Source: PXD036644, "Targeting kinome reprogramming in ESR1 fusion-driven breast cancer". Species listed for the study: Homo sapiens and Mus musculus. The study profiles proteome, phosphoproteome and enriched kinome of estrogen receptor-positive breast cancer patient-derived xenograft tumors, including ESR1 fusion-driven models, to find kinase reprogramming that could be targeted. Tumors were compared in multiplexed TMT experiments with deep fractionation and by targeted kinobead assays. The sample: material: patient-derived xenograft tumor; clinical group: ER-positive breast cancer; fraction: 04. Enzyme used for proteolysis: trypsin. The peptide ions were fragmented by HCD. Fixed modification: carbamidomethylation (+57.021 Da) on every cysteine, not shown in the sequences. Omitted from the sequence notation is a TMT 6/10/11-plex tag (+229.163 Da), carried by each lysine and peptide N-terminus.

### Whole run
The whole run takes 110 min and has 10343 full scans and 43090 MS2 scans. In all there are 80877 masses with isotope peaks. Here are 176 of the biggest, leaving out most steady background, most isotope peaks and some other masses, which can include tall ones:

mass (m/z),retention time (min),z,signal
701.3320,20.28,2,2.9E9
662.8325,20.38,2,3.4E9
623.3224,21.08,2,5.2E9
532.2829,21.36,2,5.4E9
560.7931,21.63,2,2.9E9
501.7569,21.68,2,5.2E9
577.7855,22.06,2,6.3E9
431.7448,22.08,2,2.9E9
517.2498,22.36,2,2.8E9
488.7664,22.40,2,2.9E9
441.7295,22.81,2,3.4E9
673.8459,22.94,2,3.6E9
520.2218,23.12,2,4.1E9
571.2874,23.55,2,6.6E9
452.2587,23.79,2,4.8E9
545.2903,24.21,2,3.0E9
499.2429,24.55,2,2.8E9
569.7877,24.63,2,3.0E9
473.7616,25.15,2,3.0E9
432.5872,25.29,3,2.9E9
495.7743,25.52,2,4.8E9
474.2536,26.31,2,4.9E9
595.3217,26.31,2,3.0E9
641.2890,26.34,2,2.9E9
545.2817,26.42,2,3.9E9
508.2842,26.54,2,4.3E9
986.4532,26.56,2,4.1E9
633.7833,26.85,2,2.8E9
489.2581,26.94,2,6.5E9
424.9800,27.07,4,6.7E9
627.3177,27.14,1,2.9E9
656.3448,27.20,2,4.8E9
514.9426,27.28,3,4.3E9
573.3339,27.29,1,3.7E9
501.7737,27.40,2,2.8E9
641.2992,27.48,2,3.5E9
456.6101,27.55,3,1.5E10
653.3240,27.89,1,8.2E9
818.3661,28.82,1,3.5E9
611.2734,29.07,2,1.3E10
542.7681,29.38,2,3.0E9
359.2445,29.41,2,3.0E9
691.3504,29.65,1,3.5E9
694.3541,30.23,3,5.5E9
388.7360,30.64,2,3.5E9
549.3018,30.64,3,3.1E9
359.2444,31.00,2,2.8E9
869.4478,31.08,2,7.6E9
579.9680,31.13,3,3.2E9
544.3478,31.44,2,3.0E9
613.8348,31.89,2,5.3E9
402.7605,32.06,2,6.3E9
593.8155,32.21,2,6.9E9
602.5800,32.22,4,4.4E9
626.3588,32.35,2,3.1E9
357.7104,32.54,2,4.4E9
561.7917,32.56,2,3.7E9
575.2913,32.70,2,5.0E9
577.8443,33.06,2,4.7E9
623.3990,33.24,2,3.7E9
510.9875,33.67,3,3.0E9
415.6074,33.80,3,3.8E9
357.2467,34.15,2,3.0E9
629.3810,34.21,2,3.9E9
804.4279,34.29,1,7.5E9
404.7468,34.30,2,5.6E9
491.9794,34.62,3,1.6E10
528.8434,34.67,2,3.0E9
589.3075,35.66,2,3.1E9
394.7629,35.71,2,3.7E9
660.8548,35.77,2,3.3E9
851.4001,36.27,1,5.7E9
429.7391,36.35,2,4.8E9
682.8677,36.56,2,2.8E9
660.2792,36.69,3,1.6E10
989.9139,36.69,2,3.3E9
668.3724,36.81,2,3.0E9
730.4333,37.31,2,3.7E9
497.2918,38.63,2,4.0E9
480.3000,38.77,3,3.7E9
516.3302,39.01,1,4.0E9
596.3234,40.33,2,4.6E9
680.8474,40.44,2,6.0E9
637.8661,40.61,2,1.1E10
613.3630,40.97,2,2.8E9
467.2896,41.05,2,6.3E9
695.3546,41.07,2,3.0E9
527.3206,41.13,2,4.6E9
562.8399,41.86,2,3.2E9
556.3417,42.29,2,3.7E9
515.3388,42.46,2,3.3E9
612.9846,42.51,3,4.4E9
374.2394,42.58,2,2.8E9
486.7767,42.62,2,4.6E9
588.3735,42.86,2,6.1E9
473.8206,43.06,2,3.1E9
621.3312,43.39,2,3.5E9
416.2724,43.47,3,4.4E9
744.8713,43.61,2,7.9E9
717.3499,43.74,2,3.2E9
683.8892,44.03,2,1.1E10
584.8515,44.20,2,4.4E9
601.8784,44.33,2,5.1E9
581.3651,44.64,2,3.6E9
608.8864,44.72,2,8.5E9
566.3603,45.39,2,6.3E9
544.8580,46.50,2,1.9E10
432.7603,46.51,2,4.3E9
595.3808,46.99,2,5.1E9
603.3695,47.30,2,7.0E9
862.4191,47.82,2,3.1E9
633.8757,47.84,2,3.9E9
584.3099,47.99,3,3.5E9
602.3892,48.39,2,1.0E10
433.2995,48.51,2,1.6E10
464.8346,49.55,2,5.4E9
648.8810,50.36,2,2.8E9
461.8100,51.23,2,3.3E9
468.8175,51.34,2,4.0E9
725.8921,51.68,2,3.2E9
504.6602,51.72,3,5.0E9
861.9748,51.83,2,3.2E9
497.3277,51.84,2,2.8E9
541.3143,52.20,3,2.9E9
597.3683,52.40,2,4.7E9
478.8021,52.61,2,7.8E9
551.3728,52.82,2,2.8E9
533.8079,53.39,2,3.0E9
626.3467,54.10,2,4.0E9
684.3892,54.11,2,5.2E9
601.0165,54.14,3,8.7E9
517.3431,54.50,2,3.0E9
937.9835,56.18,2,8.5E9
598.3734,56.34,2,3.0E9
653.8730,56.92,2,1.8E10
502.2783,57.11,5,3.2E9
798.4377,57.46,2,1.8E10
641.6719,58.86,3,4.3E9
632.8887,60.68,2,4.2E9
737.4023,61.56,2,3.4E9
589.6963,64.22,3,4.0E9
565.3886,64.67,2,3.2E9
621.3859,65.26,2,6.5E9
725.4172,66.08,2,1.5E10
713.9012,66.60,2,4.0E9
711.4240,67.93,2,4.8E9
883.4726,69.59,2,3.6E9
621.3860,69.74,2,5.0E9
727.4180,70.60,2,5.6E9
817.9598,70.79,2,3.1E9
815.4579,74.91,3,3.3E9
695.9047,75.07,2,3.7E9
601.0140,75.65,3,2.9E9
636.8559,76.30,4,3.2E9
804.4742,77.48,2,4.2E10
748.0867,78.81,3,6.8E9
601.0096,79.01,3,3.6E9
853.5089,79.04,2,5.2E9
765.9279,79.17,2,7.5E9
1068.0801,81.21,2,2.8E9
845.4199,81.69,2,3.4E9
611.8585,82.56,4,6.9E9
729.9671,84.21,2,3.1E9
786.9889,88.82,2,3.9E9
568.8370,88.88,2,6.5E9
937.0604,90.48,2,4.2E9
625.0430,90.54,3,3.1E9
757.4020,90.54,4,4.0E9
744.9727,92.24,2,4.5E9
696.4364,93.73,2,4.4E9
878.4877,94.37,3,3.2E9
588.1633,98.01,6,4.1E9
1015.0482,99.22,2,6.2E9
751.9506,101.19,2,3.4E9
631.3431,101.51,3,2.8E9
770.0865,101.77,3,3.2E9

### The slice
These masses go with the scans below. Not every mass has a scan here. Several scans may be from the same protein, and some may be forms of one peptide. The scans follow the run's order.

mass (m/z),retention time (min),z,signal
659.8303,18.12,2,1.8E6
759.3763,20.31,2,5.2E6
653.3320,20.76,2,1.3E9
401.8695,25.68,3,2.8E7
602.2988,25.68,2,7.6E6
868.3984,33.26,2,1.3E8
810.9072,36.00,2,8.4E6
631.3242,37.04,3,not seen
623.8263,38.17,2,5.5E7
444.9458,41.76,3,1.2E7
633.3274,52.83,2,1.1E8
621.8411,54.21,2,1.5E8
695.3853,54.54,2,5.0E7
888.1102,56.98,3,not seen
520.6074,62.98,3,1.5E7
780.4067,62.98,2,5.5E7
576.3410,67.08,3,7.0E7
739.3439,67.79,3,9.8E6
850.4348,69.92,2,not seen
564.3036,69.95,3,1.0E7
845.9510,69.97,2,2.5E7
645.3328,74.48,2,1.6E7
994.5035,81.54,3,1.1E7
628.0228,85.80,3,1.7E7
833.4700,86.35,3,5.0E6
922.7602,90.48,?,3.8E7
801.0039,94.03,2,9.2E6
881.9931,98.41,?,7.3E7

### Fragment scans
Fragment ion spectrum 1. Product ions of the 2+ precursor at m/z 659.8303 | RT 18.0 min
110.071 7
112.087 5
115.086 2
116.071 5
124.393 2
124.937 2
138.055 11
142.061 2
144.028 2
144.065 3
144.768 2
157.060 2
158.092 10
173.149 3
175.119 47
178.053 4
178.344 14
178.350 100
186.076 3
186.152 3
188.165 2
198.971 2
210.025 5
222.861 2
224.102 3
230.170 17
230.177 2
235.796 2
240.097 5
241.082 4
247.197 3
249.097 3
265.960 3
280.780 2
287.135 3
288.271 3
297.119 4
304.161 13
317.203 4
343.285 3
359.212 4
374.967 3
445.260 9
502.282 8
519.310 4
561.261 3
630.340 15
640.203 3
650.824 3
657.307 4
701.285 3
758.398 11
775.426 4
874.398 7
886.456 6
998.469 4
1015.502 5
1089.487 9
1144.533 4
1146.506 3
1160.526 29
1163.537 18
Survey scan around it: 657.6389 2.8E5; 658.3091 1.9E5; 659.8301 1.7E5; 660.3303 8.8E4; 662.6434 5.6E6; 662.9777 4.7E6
Marked peaks: [(112.087, "R-NH3 immonium"), (158.092, "y_1-NH3+"), (175.119, "y_1+"), (230.170, "whole tag"), (287.135, "y_2-NH3+"), (304.161, "y_2+"), (317.203, "b_1+"), (445.260, "b_2+"), (502.282, "b_3+"), (561.261, "y_4+"), (630.340, "b_4+"), (650.824, "precursor-H2O++"), (758.398, "b_5+"), (874.398, "y_7+"), (886.456, "b_6+"), (998.469, "b_7-NH3+"), (1015.502, "b_7+"), (1144.533, "b_8+")]
Suggested sequence: SQGQQQEER
How sure: 99%
Source protein: Nuclear mitotic apparatus protein 1 (NUMA1, Q14980, Homo sapiens)

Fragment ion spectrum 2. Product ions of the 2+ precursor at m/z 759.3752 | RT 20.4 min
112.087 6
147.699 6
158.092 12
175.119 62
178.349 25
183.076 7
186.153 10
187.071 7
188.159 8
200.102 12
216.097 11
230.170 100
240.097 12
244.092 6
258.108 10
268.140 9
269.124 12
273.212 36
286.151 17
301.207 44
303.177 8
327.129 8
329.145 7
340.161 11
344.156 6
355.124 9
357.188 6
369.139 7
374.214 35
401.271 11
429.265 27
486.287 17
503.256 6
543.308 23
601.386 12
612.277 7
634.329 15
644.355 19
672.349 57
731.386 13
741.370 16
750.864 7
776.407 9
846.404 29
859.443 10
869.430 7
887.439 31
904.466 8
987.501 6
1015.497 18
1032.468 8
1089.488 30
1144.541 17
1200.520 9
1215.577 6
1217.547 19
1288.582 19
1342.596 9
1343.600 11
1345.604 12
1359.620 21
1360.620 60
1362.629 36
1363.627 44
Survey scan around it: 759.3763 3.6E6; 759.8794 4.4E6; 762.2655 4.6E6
Marked peaks: [(112.087, "R-NH3 immonium"), (158.092, "y_1-NH3+"), (175.119, "y_1+"), (187.071, "internal-GE"), (200.102, "internal-AQ"), (216.097, "internal-SQ"), (230.170, "whole tag"), (240.097, "internal-QE-H2O"), (244.092, "internal-GGE"), (258.108, "internal-QE"), (273.212, "a_1+"), (286.151, "y_2-NH3+"), (301.207, "b_1+"), (303.177, "y_2+"), (329.145, "internal-QEA"), (344.156, "internal-SQQ"), (357.188, "y_3-NH3+"), (374.214, "y_3+"), (401.271, "a_2+"), (429.265, "b_2+"), (486.287, "b_3+"), (503.256, "y_4+"), (543.308, "b_4+"), (644.355, "a_5+"), (672.349, "b_5+"), (741.370, "b_6-H2O+"), (750.864, "precursor-NH3++"), (846.404, "y_7+"), (859.443, "a_7+"), (869.430, "b_7-H2O+"), (887.439, "b_7+"), (987.501, "a_8+"), (1015.497, "b_8+"), (1032.468, "y_9+"), (1089.488, "y_10+"), (1144.541, "b_9+"), (1200.520, "y_11-NH3+"), (1215.577, "b_10+"), (1217.547, "y_11+")]
Suggested sequence: AQGGESQQEAQR
How sure: 99%
Source protein: Nuclear mitotic apparatus protein 1 (NUMA1, Q14980, Homo sapiens)

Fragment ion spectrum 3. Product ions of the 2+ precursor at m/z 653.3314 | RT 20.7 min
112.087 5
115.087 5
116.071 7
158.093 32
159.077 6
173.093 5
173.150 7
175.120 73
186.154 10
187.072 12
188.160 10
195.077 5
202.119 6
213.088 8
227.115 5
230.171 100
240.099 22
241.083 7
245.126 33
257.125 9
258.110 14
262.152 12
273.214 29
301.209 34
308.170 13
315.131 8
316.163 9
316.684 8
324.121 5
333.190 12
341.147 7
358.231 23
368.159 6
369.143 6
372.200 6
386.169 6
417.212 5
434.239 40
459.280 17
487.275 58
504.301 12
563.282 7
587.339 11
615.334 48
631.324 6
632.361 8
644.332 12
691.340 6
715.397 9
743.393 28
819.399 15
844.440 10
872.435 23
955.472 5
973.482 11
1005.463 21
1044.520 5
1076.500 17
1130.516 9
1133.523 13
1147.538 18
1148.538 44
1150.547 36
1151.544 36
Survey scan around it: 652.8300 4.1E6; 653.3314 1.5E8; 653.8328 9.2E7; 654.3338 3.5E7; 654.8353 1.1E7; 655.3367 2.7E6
Marked peaks: [(112.087, "R-NH3 immonium"), (158.093, "y_1-NH3+"), (159.077, "internal-AS"), (173.093, "internal-TA"), (175.120, "y_1+"), (187.072, "internal-GE"), (230.171, "whole tag"), (240.099, "internal-EQ-H2O"), (245.126, "y_2-NH3+"), (257.125, "internal-QQ"), (258.110, "internal-EQ"), (262.152, "y_2+"), (273.214, "a_1+"), (301.209, "b_1+"), (315.131, "internal-GEQ"), (316.163, "y_3-NH3+"), (333.190, "y_3+"), (358.231, "b_2+"), (368.159, "internal-EQQ-H2O"), (386.169, "internal-EQQ"), (417.212, "y_4-NH3+"), (434.239, "y_4+"), (459.280, "a_3+"), (487.275, "b_3+"), (563.282, "y_5+"), (587.339, "a_4+"), (615.334, "b_4+"), (644.332, "precursor-H2O++"), (691.340, "y_6+"), (715.397, "a_5+"), (743.393, "b_5+"), (819.399, "y_7+"), (844.440, "a_6+"), (872.435, "b_6+"), (955.472, "b_7-H2O+"), (973.482, "b_7+"), (1005.463, "y_9+"), (1044.520, "b_8+")]
Suggested sequence: AGEQQETASR
How sure: 99%
Source protein: Nuclear mitotic apparatus protein 1 (NUMA1, Q14980, Homo sapiens)

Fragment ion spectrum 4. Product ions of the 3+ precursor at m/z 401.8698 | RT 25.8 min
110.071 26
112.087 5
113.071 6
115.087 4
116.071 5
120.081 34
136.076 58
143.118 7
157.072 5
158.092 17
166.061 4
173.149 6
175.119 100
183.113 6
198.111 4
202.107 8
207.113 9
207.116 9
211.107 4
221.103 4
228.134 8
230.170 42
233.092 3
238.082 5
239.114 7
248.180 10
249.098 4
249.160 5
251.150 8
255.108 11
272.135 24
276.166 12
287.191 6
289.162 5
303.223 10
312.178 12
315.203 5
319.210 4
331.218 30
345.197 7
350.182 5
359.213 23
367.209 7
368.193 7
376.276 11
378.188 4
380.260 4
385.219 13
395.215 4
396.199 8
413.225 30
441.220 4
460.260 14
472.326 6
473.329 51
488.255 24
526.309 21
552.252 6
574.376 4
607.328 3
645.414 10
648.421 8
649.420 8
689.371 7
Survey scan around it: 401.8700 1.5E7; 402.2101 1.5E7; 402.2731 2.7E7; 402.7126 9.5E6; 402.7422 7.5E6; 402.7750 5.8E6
Marked peaks: [(110.071, "H immonium"), (112.087, "R-NH3 immonium"), (120.081, "F immonium"), (158.092, "y_1-NH3+"), (175.119, "y_1+"), (230.170, "whole tag"), (312.178, "y_2+"), (331.218, "a_1+"), (359.213, "b_1+"), (441.220, "y_3+"), (460.260, "a_2+"), (488.255, "b_2+"), (552.252, "y_4-NH3+"), (607.328, "a_3+")]
Suggested sequence: EEFQEHR
How sure: 90%
Source protein: tRNA (adenine(58)-N(1))-methyltransferase catalytic subunit TRMT61A (TRMT61A, Q96FX7, Homo sapiens)

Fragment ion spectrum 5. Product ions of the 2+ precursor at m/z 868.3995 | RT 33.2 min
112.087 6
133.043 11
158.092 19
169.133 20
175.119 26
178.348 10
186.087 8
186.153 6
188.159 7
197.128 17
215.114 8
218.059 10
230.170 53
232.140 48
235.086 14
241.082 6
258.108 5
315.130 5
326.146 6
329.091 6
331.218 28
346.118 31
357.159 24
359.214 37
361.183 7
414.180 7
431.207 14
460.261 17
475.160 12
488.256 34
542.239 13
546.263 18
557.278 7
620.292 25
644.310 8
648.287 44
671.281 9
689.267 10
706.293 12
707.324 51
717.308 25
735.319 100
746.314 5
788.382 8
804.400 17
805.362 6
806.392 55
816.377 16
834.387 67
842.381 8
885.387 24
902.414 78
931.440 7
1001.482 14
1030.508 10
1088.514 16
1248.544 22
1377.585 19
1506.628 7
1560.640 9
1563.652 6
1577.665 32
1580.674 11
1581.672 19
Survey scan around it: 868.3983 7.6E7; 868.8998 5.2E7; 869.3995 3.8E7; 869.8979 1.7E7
Marked peaks: [(112.087, "R-NH3 immonium"), (133.043, "C(cam) immonium"), (158.092, "y_1-NH3+"), (169.133, "internal-VP-CO"), (175.119, "y_1+"), (186.087, "internal-GQ"), (197.128, "internal-VP"), (215.114, "y_2-NH3+"), (218.059, "internal-CG"), (230.170, "whole tag"), (232.140, "y_2+"), (258.108, "internal-QE"), (315.130, "internal-GQE"), (331.218, "a_1+"), (346.118, "internal-CGQ"), (357.159, "internal-PVC"), (359.214, "b_1+"), (361.183, "y_3+"), (414.180, "internal-PVCG"), (460.261, "a_2+"), (475.160, "internal-CGQE"), (488.256, "b_2+"), (542.239, "internal-PVCGQ"), (546.263, "y_5+"), (620.292, "a_3+"), (648.287, "b_3+"), (671.281, "internal-PVCGQE"), (689.267, "y_6-NH3+"), (706.293, "y_6+"), (707.324, "a_4+"), (717.308, "b_4-H2O+"), (735.319, "b_4+"), (805.362, "y_7+"), (806.392, "a_5+"), (816.377, "b_5-H2O+"), (834.387, "b_5+"), (885.387, "y_8-NH3+"), (902.414, "y_8+"), (931.440, "b_6+"), (1001.482, "y_9+"), (1030.508, "b_7+"), (1088.514, "y_10+"), (1248.544, "y_11+"), (1377.585, "y_12+")]
Suggested sequence: EECSVPVCGQEGR
How sure: 99%
Source protein: Prothrombin (F2, P19221, Mus musculus)

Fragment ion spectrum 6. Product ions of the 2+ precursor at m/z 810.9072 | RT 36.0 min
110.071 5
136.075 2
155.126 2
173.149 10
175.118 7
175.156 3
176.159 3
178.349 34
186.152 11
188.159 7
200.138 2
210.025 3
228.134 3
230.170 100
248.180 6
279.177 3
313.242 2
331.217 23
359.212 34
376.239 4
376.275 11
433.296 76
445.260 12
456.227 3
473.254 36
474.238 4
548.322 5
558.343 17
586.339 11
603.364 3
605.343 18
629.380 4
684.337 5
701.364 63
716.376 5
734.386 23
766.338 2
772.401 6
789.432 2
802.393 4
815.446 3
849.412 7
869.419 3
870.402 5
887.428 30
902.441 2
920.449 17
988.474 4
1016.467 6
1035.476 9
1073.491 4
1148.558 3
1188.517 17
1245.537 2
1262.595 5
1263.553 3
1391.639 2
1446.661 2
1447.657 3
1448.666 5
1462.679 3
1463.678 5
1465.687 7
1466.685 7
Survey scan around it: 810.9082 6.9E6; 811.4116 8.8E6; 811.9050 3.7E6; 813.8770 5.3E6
Marked peaks: [(200.138, "internal-NL-CO"), (228.134, "internal-NL"), (230.170, "whole tag"), (331.217, "a_1+"), (359.212, "b_1+"), (376.275, "y_1+"), (433.296, "y_2+"), (445.260, "a_2+"), (456.227, "b_2-NH3+"), (473.254, "b_2+"), (548.322, "y_3+"), (558.343, "a_3+"), (586.339, "b_3+"), (605.343, "y_4+"), (684.337, "b_4-NH3+"), (701.364, "b_4+"), (716.376, "y_5-H2O+"), (734.386, "y_5+"), (772.401, "b_5+"), (802.393, "precursor-NH3++"), (849.412, "y_6+"), (869.419, "b_6-H2O+"), (870.402, "b_6-NH3+"), (887.428, "b_6+"), (902.441, "y_7-H2O+"), (920.449, "y_7+"), (988.474, "a_7+"), (1016.467, "b_7+"), (1035.476, "y_8+"), (1073.491, "b_8+"), (1148.558, "y_9+"), (1188.517, "b_9+"), (1245.537, "b_10+"), (1262.595, "y_10+")]
Suggested sequence: ENLDADEGDGK
How sure: 99%
Source protein: Signal-induced proliferation-associated 1-like protein 2 (SIPA1L2, Q9P2F8, Homo sapiens)

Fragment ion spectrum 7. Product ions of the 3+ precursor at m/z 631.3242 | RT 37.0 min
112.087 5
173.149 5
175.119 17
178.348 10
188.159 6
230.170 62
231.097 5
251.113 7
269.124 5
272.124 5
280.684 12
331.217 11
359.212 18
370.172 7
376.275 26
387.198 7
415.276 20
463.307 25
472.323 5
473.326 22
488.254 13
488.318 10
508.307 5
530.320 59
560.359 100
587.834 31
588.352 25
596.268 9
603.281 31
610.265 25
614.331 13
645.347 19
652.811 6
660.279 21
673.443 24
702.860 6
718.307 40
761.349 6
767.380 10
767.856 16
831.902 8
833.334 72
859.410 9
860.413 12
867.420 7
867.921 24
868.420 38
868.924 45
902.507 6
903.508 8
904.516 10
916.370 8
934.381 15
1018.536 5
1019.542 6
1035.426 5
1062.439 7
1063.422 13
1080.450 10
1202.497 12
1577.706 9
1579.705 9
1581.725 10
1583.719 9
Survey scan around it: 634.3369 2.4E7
Marked peaks: [(112.087, "R-NH3 immonium"), (230.170, "whole tag"), (231.097, "internal-TE"), (280.684, "y_3++"), (331.217, "a_1+"), (359.212, "b_1+"), (376.275, "y_1+"), (387.198, "internal-TER"), (415.276, "y_5++"), (463.307, "y_2+"), (488.254, "b_2+"), (530.320, "y_7++"), (560.359, "y_3+"), (587.834, "y_8++"), (603.281, "b_3+"), (610.265, "b_8++"), (645.347, "y_9++"), (673.443, "y_4+"), (702.860, "y_10++"), (718.307, "b_4+"), (767.380, "y_11++"), (833.334, "b_5+"), (916.370, "b_6-H2O+"), (934.381, "b_6+"), (1035.426, "a_7+"), (1063.422, "b_7+"), (1202.497, "b_8-NH3+")]
Suggested sequence: EEDDDTERLPSK
How sure: 99%
Source protein: Protein canopy homolog 4 (CNPY4, Q8N129, Homo sapiens)

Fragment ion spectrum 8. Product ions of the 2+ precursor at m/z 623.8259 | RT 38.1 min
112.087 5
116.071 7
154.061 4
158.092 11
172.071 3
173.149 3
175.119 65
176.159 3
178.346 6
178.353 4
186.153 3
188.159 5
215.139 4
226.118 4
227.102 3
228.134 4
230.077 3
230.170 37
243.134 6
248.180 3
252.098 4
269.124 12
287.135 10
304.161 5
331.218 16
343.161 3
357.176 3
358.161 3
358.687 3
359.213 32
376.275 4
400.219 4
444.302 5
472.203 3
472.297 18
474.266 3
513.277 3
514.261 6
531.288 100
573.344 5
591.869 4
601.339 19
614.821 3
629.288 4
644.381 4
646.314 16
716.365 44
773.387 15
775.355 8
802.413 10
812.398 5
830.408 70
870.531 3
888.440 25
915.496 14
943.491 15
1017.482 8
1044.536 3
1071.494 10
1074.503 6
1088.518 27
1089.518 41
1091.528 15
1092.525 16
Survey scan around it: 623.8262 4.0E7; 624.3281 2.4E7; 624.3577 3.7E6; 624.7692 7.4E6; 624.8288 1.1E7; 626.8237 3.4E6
Marked peaks: [(112.087, "R-NH3 immonium"), (158.092, "y_1-NH3+"), (175.119, "y_1+"), (215.139, "internal-LE-CO"), (228.134, "internal-GGL"), (230.077, "internal-DGG"), (230.170, "whole tag"), (243.134, "internal-LE"), (287.135, "y_2-NH3+"), (304.161, "y_2+"), (331.218, "a_1+"), (343.161, "internal-DGGL"), (357.176, "internal-GGLE"), (358.161, "internal-LED"), (359.213, "b_1+"), (400.219, "y_3-NH3+"), (444.302, "a_2+"), (472.297, "b_2+"), (474.266, "y_4+"), (513.277, "y_5-H2O+"), (514.261, "y_5-NH3+"), (531.288, "y_5+"), (573.344, "a_3+"), (601.339, "b_3+"), (614.821, "precursor-H2O++"), (629.288, "y_6-NH3+"), (646.314, "y_6+"), (716.365, "b_4+"), (773.387, "b_5+"), (775.355, "y_7+"), (802.413, "a_6+"), (812.398, "b_6-H2O+"), (830.408, "b_6+"), (888.440, "y_8+"), (915.496, "a_7+"), (943.491, "b_7+")]
Suggested sequence: ELEDGGLER
How sure: 99%
Source protein: Epoxide hydrolase 1 (Ephx1, Q9D379, Mus musculus)

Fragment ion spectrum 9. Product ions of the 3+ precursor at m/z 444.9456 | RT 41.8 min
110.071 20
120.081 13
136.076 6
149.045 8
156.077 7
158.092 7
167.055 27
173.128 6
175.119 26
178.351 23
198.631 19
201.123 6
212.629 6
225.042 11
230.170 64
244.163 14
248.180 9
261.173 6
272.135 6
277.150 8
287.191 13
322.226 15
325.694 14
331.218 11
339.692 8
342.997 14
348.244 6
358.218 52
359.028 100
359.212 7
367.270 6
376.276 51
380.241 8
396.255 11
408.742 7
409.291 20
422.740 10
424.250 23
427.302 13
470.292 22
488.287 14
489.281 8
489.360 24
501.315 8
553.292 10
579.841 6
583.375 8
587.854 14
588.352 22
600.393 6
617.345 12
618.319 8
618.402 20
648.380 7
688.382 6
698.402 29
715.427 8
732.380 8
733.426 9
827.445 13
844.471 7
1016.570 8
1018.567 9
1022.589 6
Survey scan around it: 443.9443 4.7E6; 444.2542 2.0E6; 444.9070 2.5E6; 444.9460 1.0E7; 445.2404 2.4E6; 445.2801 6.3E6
Marked peaks: [(230.170, "whole tag"), (244.163, "b_2++"), (331.218, "b_1+"), (358.218, "b_4++"), (376.276, "y_1+"), (422.740, "b_5++"), (470.292, "b_2-NH3+"), (489.360, "y_2+"), (583.375, "b_3-NH3+"), (600.393, "y_3-H2O+"), (618.402, "y_3+"), (698.402, "b_4-NH3+"), (715.427, "b_4+"), (733.426, "y_4+"), (827.445, "b_5-NH3+"), (844.471, "b_5+")]
Suggested sequence: TRLDELK
How sure: 98%
Source protein: Nucleobindin-2 (Nucb2, P81117, Mus musculus)

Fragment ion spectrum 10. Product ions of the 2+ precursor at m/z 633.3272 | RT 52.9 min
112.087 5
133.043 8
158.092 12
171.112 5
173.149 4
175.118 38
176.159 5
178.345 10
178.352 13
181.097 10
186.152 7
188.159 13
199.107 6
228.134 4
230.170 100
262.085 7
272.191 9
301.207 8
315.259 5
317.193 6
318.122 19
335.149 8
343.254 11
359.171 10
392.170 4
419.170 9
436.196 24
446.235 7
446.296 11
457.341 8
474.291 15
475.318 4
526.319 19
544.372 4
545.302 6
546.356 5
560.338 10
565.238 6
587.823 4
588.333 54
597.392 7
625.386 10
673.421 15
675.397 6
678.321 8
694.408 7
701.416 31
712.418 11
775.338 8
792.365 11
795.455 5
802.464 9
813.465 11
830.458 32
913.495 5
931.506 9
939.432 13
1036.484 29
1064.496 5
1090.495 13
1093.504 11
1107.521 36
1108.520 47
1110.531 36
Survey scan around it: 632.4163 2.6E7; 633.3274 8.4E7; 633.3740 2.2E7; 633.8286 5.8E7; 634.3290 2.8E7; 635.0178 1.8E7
Marked peaks: [(112.087, "R-NH3 immonium"), (133.043, "C(cam) immonium"), (158.092, "y_1-NH3+"), (175.118, "y_1+"), (230.170, "whole tag"), (318.122, "y_2-NH3+"), (335.149, "y_2+"), (419.170, "y_3-NH3+"), (436.196, "y_3+"), (446.296, "a_2+"), (474.291, "b_2+"), (560.338, "a_3+"), (565.238, "y_4+"), (588.333, "b_3+"), (673.421, "a_4+"), (678.321, "y_5+"), (701.416, "b_4+"), (775.338, "y_6-NH3+"), (792.365, "y_6+"), (802.464, "a_5+"), (830.458, "b_5+"), (913.495, "b_6-H2O+"), (931.506, "b_6+"), (939.432, "y_7+")]
Suggested sequence: PFNLETCR
How sure: 99%
Source protein: Sorcin (SRI, P30626, Homo sapiens)

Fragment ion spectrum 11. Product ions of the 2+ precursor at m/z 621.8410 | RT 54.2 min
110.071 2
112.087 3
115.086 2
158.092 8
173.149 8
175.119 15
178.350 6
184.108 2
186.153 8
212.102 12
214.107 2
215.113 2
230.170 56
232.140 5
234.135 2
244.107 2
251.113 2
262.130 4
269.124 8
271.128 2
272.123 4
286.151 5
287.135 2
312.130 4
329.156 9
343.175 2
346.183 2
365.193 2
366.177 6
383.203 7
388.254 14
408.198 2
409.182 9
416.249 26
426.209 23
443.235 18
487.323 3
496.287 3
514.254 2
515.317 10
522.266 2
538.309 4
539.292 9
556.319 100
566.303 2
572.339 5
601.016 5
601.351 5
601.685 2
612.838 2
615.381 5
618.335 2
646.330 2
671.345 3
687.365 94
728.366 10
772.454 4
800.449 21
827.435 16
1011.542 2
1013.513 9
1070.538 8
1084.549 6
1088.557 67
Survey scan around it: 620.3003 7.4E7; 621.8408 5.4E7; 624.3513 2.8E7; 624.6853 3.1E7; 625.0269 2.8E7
Marked peaks: [(112.087, "R-NH3 immonium"), (158.092, "y_1-NH3+"), (175.119, "y_1+"), (184.108, "internal-PN-CO"), (212.102, "internal-PN"), (215.113, "y_2-NH3+"), (230.170, "whole tag"), (232.140, "y_2+"), (269.124, "internal-PNG"), (272.123, "internal-VGD"), (329.156, "y_3-NH3+"), (346.183, "y_3+"), (388.254, "a_1+"), (416.249, "b_1+"), (426.209, "y_4-NH3+"), (443.235, "y_4+"), (487.323, "a_2+"), (515.317, "b_2+"), (539.292, "y_5-NH3+"), (556.319, "y_5+"), (572.339, "b_3+"), (612.838, "precursor-H2O++"), (671.345, "y_6+"), (687.365, "b_4+"), (728.366, "y_7+"), (772.454, "a_5+"), (800.449, "b_5+"), (827.435, "y_8+"), (1011.542, "b_7+")]
Suggested sequence: WVGDLPNGR
How sure: 99%
Source protein: Mucin-like protein 1 (MUCL1, Q96DR8, Homo sapiens)

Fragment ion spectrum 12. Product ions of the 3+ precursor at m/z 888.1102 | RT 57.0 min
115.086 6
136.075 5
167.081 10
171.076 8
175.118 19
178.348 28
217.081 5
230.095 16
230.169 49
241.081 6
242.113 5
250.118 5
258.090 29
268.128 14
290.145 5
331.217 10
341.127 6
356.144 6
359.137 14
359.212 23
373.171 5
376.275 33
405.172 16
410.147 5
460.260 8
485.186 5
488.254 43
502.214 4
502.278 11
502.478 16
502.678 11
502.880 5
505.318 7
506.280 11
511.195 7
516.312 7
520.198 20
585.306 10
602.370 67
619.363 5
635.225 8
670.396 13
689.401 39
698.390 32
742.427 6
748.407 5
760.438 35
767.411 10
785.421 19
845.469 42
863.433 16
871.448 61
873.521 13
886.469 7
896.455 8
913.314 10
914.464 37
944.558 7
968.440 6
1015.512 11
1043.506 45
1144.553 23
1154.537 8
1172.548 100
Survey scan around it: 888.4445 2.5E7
Marked peaks: [(217.081, "internal-SE"), (230.095, "internal-PC-CO"), (230.169, "whole tag"), (258.090, "internal-PC"), (331.217, "a_1+"), (341.127, "internal-PCT-H2O"), (356.144, "internal-EEP"), (359.137, "internal-PCT"), (359.212, "b_1+"), (376.275, "y_1+"), (460.260, "a_2+"), (485.186, "internal-EEEP"), (488.254, "b_2+"), (505.318, "y_2+"), (585.306, "b_3+"), (602.370, "y_3+"), (670.396, "a_4+"), (689.401, "y_4+"), (698.390, "b_4+"), (742.427, "y_5-H2O+"), (760.438, "y_5+"), (767.411, "b_5-H2O+"), (785.421, "b_5+"), (873.521, "y_6+"), (886.469, "a_6+"), (896.455, "b_6-H2O+"), (914.464, "b_6+"), (944.558, "y_7+"), (1015.512, "a_7+"), (1043.506, "b_7+"), (1144.553, "a_8+"), (1154.537, "b_8-H2O+"), (1172.548, "b_8+")]
Suggested sequence: EEPLSEEEPCTSTAIASPEK
How sure: 99%
Source protein: Nucleolar protein 58 (NOP58, Q9Y2X3, Homo sapiens)

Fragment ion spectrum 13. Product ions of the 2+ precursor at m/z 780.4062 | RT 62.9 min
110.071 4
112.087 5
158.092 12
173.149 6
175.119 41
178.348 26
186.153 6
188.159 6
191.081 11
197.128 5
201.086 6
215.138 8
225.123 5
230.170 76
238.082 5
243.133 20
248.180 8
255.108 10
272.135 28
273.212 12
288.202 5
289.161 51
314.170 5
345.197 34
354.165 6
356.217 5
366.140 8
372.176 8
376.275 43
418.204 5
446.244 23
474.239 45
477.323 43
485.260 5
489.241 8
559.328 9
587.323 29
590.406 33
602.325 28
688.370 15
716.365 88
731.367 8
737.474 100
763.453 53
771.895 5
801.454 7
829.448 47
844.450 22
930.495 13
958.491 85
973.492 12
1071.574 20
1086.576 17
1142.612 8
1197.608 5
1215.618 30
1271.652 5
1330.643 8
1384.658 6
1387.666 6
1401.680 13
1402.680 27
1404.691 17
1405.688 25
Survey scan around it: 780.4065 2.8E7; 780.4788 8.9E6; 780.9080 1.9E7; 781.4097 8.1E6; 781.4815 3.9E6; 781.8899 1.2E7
Marked peaks: [(112.087, "R-NH3 immonium"), (158.092, "y_1-NH3+"), (175.119, "y_1+"), (201.086, "internal-AE"), (215.138, "internal-EL-CO"), (225.123, "internal-EL-H2O"), (230.170, "whole tag"), (243.133, "internal-EL"), (272.135, "y_2-NH3+"), (289.161, "y_2+"), (314.170, "internal-ELA"), (345.197, "b_1+"), (354.165, "internal-ELE-H2O"), (356.217, "internal-LEL"), (372.176, "internal-ELE"), (418.204, "y_3+"), (446.244, "a_2+"), (474.239, "b_2+"), (485.260, "internal-ELEL"), (489.241, "y_4+"), (559.328, "a_3+"), (587.323, "b_3+"), (602.325, "y_5+"), (688.370, "a_4+"), (716.365, "b_4+"), (731.367, "y_6+"), (771.895, "precursor-NH3++"), (801.454, "a_5+"), (829.448, "b_5+"), (844.450, "y_7+"), (930.495, "a_6+"), (958.491, "b_6+"), (973.492, "y_8+"), (1071.574, "b_7+"), (1086.576, "y_9+"), (1142.612, "b_8+"), (1197.608, "y_10-H2O+"), (1215.618, "y_10+"), (1271.652, "b_9+")]
Suggested sequence: DELELELAENR
How sure: 99%
Source protein: Nuclear mitotic apparatus protein 1 (NUMA1, Q14980, Homo sapiens)

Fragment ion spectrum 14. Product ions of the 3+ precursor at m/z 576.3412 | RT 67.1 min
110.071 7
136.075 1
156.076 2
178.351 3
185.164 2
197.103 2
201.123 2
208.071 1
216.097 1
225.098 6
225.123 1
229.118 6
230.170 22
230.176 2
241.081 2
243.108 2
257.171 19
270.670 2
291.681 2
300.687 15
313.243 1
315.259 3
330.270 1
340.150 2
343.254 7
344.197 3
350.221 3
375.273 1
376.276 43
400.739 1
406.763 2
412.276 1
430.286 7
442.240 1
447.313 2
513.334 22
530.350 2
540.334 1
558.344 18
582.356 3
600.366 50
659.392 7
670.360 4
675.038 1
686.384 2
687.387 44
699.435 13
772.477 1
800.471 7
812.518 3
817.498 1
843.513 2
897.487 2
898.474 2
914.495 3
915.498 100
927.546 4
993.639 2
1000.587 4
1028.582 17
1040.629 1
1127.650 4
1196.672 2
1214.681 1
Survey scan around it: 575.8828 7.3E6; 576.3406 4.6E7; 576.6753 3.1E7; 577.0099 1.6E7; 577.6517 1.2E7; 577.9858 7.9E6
Marked peaks: [(110.071, "H immonium"), (197.103, "internal-SH-CO"), (201.123, "internal-LD-CO"), (216.097, "internal-SQ"), (225.098, "internal-SH"), (229.118, "internal-LD"), (230.170, "whole tag"), (257.171, "y_2++"), (291.681, "y_3-H2O++"), (300.687, "y_3++"), (315.259, "a_1+"), (343.254, "b_1+"), (350.221, "y_4++"), (376.276, "y_1+"), (406.763, "y_5++"), (412.276, "b_2-H2O+"), (430.286, "b_2+"), (513.334, "y_2+"), (530.350, "a_3+"), (540.334, "b_3-H2O+"), (558.344, "b_3+"), (582.356, "y_3-H2O+"), (600.366, "y_3+"), (659.392, "a_4+"), (670.360, "b_4-NH3+"), (687.387, "b_4+"), (699.435, "y_4+"), (772.477, "a_5+"), (800.471, "b_5+"), (812.518, "y_5+"), (897.487, "b_6-H2O+"), (898.474, "b_6-NH3+"), (915.498, "b_6+"), (927.546, "y_6+"), (1000.587, "a_7+"), (1028.582, "b_7+"), (1040.629, "y_7+"), (1127.650, "b_8+"), (1196.672, "b_9-H2O+"), (1214.681, "b_9+")]
Suggested sequence: LSQELDLVSHK
How sure: 99%
Source protein: Nucleobindin-2 (Nucb2, P81117, Mus musculus)

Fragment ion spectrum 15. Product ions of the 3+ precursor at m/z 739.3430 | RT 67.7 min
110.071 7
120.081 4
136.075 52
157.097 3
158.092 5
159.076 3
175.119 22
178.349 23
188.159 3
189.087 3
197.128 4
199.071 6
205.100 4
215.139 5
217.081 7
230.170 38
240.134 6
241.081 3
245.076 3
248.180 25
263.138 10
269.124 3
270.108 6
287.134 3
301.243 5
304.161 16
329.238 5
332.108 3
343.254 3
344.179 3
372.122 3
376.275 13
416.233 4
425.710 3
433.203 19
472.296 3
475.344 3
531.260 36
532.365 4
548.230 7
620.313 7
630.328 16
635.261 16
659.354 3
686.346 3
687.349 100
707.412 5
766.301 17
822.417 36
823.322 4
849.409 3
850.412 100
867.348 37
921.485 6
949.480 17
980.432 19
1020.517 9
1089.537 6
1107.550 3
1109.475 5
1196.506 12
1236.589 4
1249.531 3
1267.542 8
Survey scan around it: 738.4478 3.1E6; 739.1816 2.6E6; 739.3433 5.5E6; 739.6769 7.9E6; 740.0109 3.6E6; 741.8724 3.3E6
Marked peaks: [(136.075, "Y immonium"), (157.097, "internal-VG"), (158.092, "y_1-NH3+"), (159.076, "internal-AS"), (175.119, "y_1+"), (189.087, "internal-SE-CO"), (197.128, "internal-IT-H2O"), (199.071, "internal-SE-H2O"), (215.139, "internal-IT"), (217.081, "internal-SE"), (230.170, "whole tag"), (245.076, "internal-ED"), (263.138, "internal-YV"), (287.134, "y_2-NH3+"), (304.161, "y_2+"), (332.108, "internal-SDE"), (344.179, "internal-EIT"), (416.233, "b_2+"), (433.203, "y_3+"), (531.260, "b_3+"), (548.230, "y_4+"), (630.328, "b_4+"), (635.261, "y_5+"), (659.354, "a_5+"), (687.349, "b_5+"), (766.301, "y_6+"), (822.417, "a_6+"), (850.412, "b_6+"), (867.348, "y_7+"), (921.485, "a_7+"), (949.480, "b_7+"), (980.432, "y_8+"), (1020.517, "b_8+"), (1089.537, "b_9-H2O+"), (1107.550, "b_9+"), (1109.475, "y_9+"), (1196.506, "y_10+"), (1236.589, "b_10+"), (1249.531, "y_11-H2O+"), (1267.542, "y_11+")]
Suggested sequence: GEDVGYVASEITMSDEER
How sure: 99%
Source protein: SAM and SH3 domain-containing protein 1 (SASH1, O94885, Homo sapiens)

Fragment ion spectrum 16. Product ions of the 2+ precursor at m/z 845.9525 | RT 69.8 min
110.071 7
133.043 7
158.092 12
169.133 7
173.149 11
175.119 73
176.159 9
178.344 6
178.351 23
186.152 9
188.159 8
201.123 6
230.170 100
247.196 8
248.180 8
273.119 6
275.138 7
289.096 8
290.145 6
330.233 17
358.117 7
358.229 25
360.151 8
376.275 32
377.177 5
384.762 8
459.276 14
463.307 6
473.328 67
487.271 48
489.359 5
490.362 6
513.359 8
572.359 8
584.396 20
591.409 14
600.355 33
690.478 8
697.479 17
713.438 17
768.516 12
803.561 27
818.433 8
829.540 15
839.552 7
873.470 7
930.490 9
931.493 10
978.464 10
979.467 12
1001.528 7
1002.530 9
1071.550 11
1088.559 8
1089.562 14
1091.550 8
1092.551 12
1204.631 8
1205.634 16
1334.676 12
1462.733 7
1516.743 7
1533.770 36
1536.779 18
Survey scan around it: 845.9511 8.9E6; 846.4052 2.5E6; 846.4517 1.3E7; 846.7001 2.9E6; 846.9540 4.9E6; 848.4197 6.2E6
Marked peaks: [(133.043, "C(cam) immonium"), (158.092, "y_1-NH3+"), (175.119, "y_1+"), (230.170, "whole tag"), (273.119, "y_2-NH3+"), (289.096, "internal-CGA"), (290.145, "y_2+"), (330.233, "a_1+"), (358.229, "b_1+"), (360.151, "y_3-NH3+"), (377.177, "y_3+"), (459.276, "a_2+"), (487.271, "b_2+"), (572.359, "a_3+"), (600.355, "b_3+"), (713.438, "b_4+"), (818.433, "y_8+"), (873.470, "b_5+"), (930.490, "b_6+"), (931.493, "b_6+ iso1"), (978.464, "y_9+"), (979.467, "y_9+ iso1"), (1001.528, "b_7+"), (1088.559, "b_8+"), (1091.550, "y_10+"), (1204.631, "y_11+")]
Suggested sequence: QELLCGASLISDR
How sure: 99%
Source protein: Prothrombin (F2, P19221, Mus musculus)

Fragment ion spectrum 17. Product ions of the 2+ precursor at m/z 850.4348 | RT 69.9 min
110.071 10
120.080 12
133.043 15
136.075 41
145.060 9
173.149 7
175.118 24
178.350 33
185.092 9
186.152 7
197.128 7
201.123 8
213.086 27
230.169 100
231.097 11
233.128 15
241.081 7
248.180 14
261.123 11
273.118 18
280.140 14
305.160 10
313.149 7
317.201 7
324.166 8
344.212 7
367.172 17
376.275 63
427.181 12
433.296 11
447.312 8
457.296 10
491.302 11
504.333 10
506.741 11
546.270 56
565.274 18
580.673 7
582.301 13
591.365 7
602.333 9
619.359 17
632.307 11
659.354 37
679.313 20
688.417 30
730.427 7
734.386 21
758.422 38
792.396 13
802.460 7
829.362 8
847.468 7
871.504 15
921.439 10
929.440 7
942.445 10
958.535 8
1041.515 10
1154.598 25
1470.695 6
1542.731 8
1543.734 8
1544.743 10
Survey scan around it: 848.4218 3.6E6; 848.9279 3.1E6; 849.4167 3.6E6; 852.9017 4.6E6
Marked peaks: [(120.080, "F immonium"), (133.043, "C(cam) immonium"), (136.075, "Y immonium"), (175.118, "y_1+"), (230.169, "whole tag"), (305.160, "y_2-NH3+"), (317.201, "b_1+"), (546.270, "b_3+"), (565.274, "y_4-NH3+"), (582.301, "y_4+"), (659.354, "b_4+"), (730.427, "a_5+"), (758.422, "b_5+"), (829.362, "y_6+"), (871.504, "b_6+"), (942.445, "y_7+"), (958.535, "b_7+"), (1041.515, "y_8+"), (1154.598, "y_9+")]
Suggested sequence: SNDLVLSCPYFR
How sure: 99%
Source protein: Signal-induced proliferation-associated 1-like protein 2 (SIPA1L2, Q9P2F8, Homo sapiens)

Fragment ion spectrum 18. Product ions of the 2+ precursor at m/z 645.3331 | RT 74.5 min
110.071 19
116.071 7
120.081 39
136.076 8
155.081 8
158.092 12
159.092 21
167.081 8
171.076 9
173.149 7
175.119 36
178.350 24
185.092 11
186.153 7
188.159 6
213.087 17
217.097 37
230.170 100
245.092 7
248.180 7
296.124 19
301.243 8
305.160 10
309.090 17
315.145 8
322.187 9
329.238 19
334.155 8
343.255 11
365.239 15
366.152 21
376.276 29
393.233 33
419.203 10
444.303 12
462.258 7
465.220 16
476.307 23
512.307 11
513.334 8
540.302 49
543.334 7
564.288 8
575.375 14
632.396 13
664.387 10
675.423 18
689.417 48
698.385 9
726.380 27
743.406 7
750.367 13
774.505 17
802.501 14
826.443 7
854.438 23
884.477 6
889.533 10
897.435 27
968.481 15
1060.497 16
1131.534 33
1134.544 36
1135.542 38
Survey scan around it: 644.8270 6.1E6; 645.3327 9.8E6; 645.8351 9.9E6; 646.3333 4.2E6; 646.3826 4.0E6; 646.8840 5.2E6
Marked peaks: [(120.081, "F immonium"), (136.076, "Y immonium"), (158.092, "y_1-NH3+"), (159.092, "W immonium"), (175.119, "y_1+"), (230.170, "whole tag"), (305.160, "y_2-NH3+"), (322.187, "y_2+"), (365.239, "a_1+"), (393.233, "b_1+"), (419.203, "y_3-NH3+"), (512.307, "a_2+"), (540.302, "b_2+"), (564.288, "y_4+"), (698.385, "a_3+"), (726.380, "b_3+"), (750.367, "y_5+"), (826.443, "a_4+"), (854.438, "b_4+"), (897.435, "y_6+"), (968.481, "b_5+")]
Suggested sequence: YFWQNFR
How sure: 99%
Source protein: SAM and SH3 domain-containing protein 1 (SASH1, O94885, Homo sapiens)

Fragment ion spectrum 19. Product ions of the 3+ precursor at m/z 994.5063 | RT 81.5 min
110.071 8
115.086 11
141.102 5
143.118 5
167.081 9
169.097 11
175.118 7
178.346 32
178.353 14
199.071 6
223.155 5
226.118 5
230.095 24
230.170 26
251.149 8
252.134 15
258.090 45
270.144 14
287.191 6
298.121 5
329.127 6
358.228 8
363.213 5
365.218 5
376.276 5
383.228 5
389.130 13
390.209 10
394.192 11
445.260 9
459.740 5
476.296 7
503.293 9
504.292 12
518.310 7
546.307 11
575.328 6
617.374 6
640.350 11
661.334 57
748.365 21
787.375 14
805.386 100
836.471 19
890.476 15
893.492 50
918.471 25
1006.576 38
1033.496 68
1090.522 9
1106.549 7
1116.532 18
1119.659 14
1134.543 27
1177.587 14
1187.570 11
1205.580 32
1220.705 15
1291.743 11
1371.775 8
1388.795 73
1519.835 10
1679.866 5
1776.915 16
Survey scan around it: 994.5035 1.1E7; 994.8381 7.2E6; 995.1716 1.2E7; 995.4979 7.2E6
Marked peaks: [(110.071, "H immonium"), (141.102, "internal-AP-CO"), (169.097, "internal-AP"), (175.118, "y_1+"), (223.155, "internal-HL-CO"), (230.095, "internal-PC-CO"), (230.170, "whole tag"), (251.149, "internal-HL"), (252.134, "internal-TAP-H2O"), (258.090, "internal-PC"), (270.144, "internal-TAP"), (287.191, "b_1+"), (329.127, "internal-APC"), (358.228, "b_2+"), (383.228, "internal-PATI"), (389.130, "internal-PCM"), (390.209, "y_4+"), (445.260, "b_3+"), (503.293, "y_5+"), (518.310, "a_4+"), (546.307, "b_4+"), (575.328, "internal-PVHLAG"), (640.350, "y_6+"), (661.334, "b_5+"), (748.365, "b_6+"), (787.375, "b_7-H2O+"), (805.386, "b_7+"), (836.471, "y_8+"), (890.476, "a_8+"), (893.492, "y_9+"), (918.471, "b_8+"), (1006.576, "y_10+"), (1033.496, "b_9+"), (1106.549, "a_10+"), (1116.532, "b_10-H2O+"), (1119.659, "y_11+"), (1134.543, "b_10+"), (1177.587, "a_11+"), (1187.570, "b_11-H2O+"), (1205.580, "b_11+"), (1220.705, "y_12+"), (1291.743, "y_13+"), (1371.775, "y_14-NH3+"), (1388.795, "y_14+"), (1519.835, "y_15+"), (1679.866, "y_16+"), (1776.915, "y_17+")]
Suggested sequence: GASTDSGIDTAPCMPATILGPVHLAGSR
How sure: 99%
Source protein: Signal-induced proliferation-associated 1-like protein 2 (SIPA1L2, Q9P2F8, Homo sapiens)

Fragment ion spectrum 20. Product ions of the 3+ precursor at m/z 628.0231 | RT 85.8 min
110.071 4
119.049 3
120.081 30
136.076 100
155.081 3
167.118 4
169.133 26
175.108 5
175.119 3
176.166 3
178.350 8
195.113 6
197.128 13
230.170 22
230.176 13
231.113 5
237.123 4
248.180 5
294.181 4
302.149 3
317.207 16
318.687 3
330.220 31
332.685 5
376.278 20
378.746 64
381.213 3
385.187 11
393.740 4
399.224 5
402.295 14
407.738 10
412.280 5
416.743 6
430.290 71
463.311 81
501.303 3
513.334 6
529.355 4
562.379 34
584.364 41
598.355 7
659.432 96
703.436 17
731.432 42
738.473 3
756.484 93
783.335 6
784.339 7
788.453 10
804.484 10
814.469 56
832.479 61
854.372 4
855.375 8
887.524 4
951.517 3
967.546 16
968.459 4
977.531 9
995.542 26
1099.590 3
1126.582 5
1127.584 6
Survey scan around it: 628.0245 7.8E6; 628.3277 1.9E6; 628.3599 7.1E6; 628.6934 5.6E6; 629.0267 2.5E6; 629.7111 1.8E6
Marked peaks: [(120.081, "F immonium"), (136.076, "Y immonium"), (155.081, "internal-PG"), (167.118, "internal-PP-CO"), (169.133, "internal-PV-CO"), (195.113, "internal-PP"), (197.128, "internal-PV"), (230.170, "whole tag"), (294.181, "internal-PPV"), (302.149, "internal-PGF"), (317.207, "b_1+"), (330.220, "y_4++"), (376.278, "y_1+"), (378.746, "y_5++"), (381.213, "internal-PPVS"), (402.295, "a_2+"), (412.280, "b_2-H2O+"), (430.290, "b_2+"), (463.311, "y_2+"), (562.379, "y_3+"), (584.364, "b_4+"), (659.432, "y_4+"), (703.436, "a_5+"), (731.432, "b_5+"), (738.473, "y_5-H2O+"), (756.484, "y_5+"), (804.484, "a_6+"), (814.469, "b_6-H2O+"), (832.479, "b_6+"), (887.524, "y_6+"), (967.546, "a_7+"), (977.531, "b_7-H2O+"), (995.542, "b_7+"), (1126.582, "b_8+"), (1127.584, "b_8+ iso1")]
Suggested sequence: SLPGFTYMPPVSK
How sure: 99%
Source protein: Apolipoprotein F (Apof, Q91V80, Mus musculus)

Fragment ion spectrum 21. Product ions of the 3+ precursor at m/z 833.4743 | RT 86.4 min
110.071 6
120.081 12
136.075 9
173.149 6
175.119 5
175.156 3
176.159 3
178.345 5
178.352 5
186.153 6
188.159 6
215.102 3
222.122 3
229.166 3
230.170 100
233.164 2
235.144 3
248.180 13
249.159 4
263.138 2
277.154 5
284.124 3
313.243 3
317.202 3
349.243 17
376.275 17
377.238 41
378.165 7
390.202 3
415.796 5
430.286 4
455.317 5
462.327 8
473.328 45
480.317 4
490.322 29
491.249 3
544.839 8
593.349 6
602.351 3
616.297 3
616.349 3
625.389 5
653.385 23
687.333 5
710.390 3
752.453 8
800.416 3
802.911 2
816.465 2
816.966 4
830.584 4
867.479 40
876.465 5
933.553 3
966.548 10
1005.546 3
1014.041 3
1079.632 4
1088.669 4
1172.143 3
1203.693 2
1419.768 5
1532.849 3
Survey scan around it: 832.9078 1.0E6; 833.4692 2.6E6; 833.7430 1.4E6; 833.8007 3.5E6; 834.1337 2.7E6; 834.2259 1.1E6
Marked peaks: [(120.081, "F immonium"), (136.075, "Y immonium"), (215.102, "internal-VD"), (230.170, "whole tag"), (235.144, "internal-YV-CO"), (249.159, "internal-IY-CO"), (263.138, "internal-YV"), (277.154, "internal-IY"), (349.243, "a_1+"), (376.275, "y_1+"), (377.238, "b_1+"), (378.165, "internal-YVD"), (415.796, "y_3++"), (455.317, "y_2-H2O+"), (462.327, "a_2+"), (473.328, "y_2+"), (480.317, "y_4++"), (490.322, "b_2+"), (491.249, "internal-IYVD"), (544.839, "y_5++"), (593.349, "y_6-H2O++"), (602.351, "y_6++"), (616.349, "internal-EEK"), (625.389, "a_3+"), (653.385, "b_3+"), (710.390, "y_8++"), (752.453, "b_4+"), (816.465, "y_10++"), (816.966, "y_10++ iso1"), (830.584, "y_3+"), (867.479, "b_5+"), (966.548, "b_6+"), (1079.632, "b_7+"), (1088.669, "y_5+"), (1203.693, "y_6+"), (1419.768, "y_8+"), (1532.849, "y_9+")]
Suggested sequence: FIYVDVLSEDEEKPK
How sure: 90%
Source protein: SAM and SH3 domain-containing protein 1 (SASH1, O94885, Homo sapiens)

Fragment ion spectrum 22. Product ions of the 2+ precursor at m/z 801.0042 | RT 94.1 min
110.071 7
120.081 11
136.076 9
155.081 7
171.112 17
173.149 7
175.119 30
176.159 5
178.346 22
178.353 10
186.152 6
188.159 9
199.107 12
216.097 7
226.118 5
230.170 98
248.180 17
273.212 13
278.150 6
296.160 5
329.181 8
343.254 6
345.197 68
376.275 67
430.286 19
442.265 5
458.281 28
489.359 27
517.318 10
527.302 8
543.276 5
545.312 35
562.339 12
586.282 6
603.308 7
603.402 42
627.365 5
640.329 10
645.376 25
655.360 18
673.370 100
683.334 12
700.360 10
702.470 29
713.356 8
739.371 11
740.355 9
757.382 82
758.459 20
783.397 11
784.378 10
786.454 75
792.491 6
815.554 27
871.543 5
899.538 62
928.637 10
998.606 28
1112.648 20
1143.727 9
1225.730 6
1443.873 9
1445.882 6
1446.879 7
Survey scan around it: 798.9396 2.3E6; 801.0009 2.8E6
Marked peaks: [(216.097, "internal-SQ"), (230.170, "whole tag"), (329.181, "internal-LSQ"), (345.197, "b_1+"), (376.275, "y_1+"), (430.286, "a_2+"), (442.265, "internal-LSQI"), (458.281, "b_2+"), (489.359, "y_2+"), (517.318, "a_3+"), (527.302, "b_3-H2O+"), (545.312, "b_3+"), (603.402, "y_3+"), (645.376, "a_4+"), (655.360, "b_4-H2O+"), (673.370, "b_4+"), (702.470, "y_4+"), (758.459, "a_5+"), (786.454, "b_5+"), (792.491, "precursor-NH3++"), (815.554, "y_5+"), (871.543, "a_6+"), (899.538, "b_6+"), (928.637, "y_6+"), (998.606, "b_7+"), (1112.648, "b_8+"), (1143.727, "y_8+"), (1225.730, "b_9+")]
Suggested sequence: DLSQILVNIK
How sure: 99%
Source protein: Enhancer of polycomb homolog 1 (EPC1, Q9H2F5, Homo sapiens)

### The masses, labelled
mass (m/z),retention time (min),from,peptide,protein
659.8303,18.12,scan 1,SQGQQQEER,NUMA1
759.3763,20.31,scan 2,AQGGESQQEAQR,NUMA1
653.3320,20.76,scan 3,AGEQQETASR,NUMA1
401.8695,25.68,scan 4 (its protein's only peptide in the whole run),EEFQEHR,TRMT61A (rests on one peptide)
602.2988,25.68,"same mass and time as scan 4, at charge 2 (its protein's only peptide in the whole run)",EEFQEHR,TRMT61A (rests on one peptide)
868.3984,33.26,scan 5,EECSVPVCGQEGR,F2
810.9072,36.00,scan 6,ENLDADEGDGK,SIPA1L2
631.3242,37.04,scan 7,EEDDDTERLPSK,CNPY4
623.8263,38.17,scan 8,ELEDGGLER,Ephx1
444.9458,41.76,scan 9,TRLDELK,Nucb2
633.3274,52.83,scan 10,PFNLETCR,SRI
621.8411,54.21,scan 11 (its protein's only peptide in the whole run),WVGDLPNGR,MUCL1 (rests on one peptide)
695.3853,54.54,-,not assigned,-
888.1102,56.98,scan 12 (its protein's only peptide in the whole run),EEPLSEEEPCTSTAIASPEK,NOP58 (rests on one peptide)
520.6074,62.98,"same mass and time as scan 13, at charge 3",DELELELAENR,NUMA1
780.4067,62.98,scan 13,DELELELAENR,NUMA1
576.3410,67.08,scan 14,LSQELDLVSHK,Nucb2
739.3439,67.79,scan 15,GEDVGYVASEITMSDEER,SASH1
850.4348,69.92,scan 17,SNDLVLSCPYFR,SIPA1L2
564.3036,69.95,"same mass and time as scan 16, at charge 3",QELLCGASLISDR,F2
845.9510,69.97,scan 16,QELLCGASLISDR,F2
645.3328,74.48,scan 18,YFWQNFR,SASH1
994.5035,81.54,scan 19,GASTDSGIDTAPCMPATILGPVHLAGSR,SIPA1L2
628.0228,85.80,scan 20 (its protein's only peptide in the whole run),SLPGFTYMPPVSK,Apof (rests on one peptide)
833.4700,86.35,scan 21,FIYVDVLSEDEEKPK,SASH1
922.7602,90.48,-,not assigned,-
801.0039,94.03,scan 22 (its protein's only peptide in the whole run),DLSQILVNIK,EPC1 (rests on one peptide)
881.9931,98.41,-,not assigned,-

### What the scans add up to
- Scans 1, 2, 3 and 13: 4 peptides of Nuclear mitotic apparatus protein 1 (NUMA1, Q14980, Homo sapiens). These scans cover residues 231-241, 926-935, 991-999 and 1577-1588 of its 2115 residues.
- Scans 5 and 16: 2 peptides of Prothrombin (F2, P19221, Mus musculus). These scans cover residues 180-192 and 384-396 of its 618 residues.
- Scans 6, 17 and 19: 3 peptides of Signal-induced proliferation-associated 1-like protein 2 (SIPA1L2, Q9P2F8, Homo sapiens). These scans cover residues 391-413 and 1260-1287 of its 1722 residues.
- Scans 9 and 14: 2 peptides of Nucleobindin-2 (Nucb2, P81117, Mus musculus). These scans cover residues 88-98 and 101-107 of its 420 residues.
- Scans 15, 18 and 21: 3 peptides of SAM and SH3 domain-containing protein 1 (SASH1, O94885, Homo sapiens). These scans cover residues 153-159, 172-189 and 607-621 of its 1247 residues.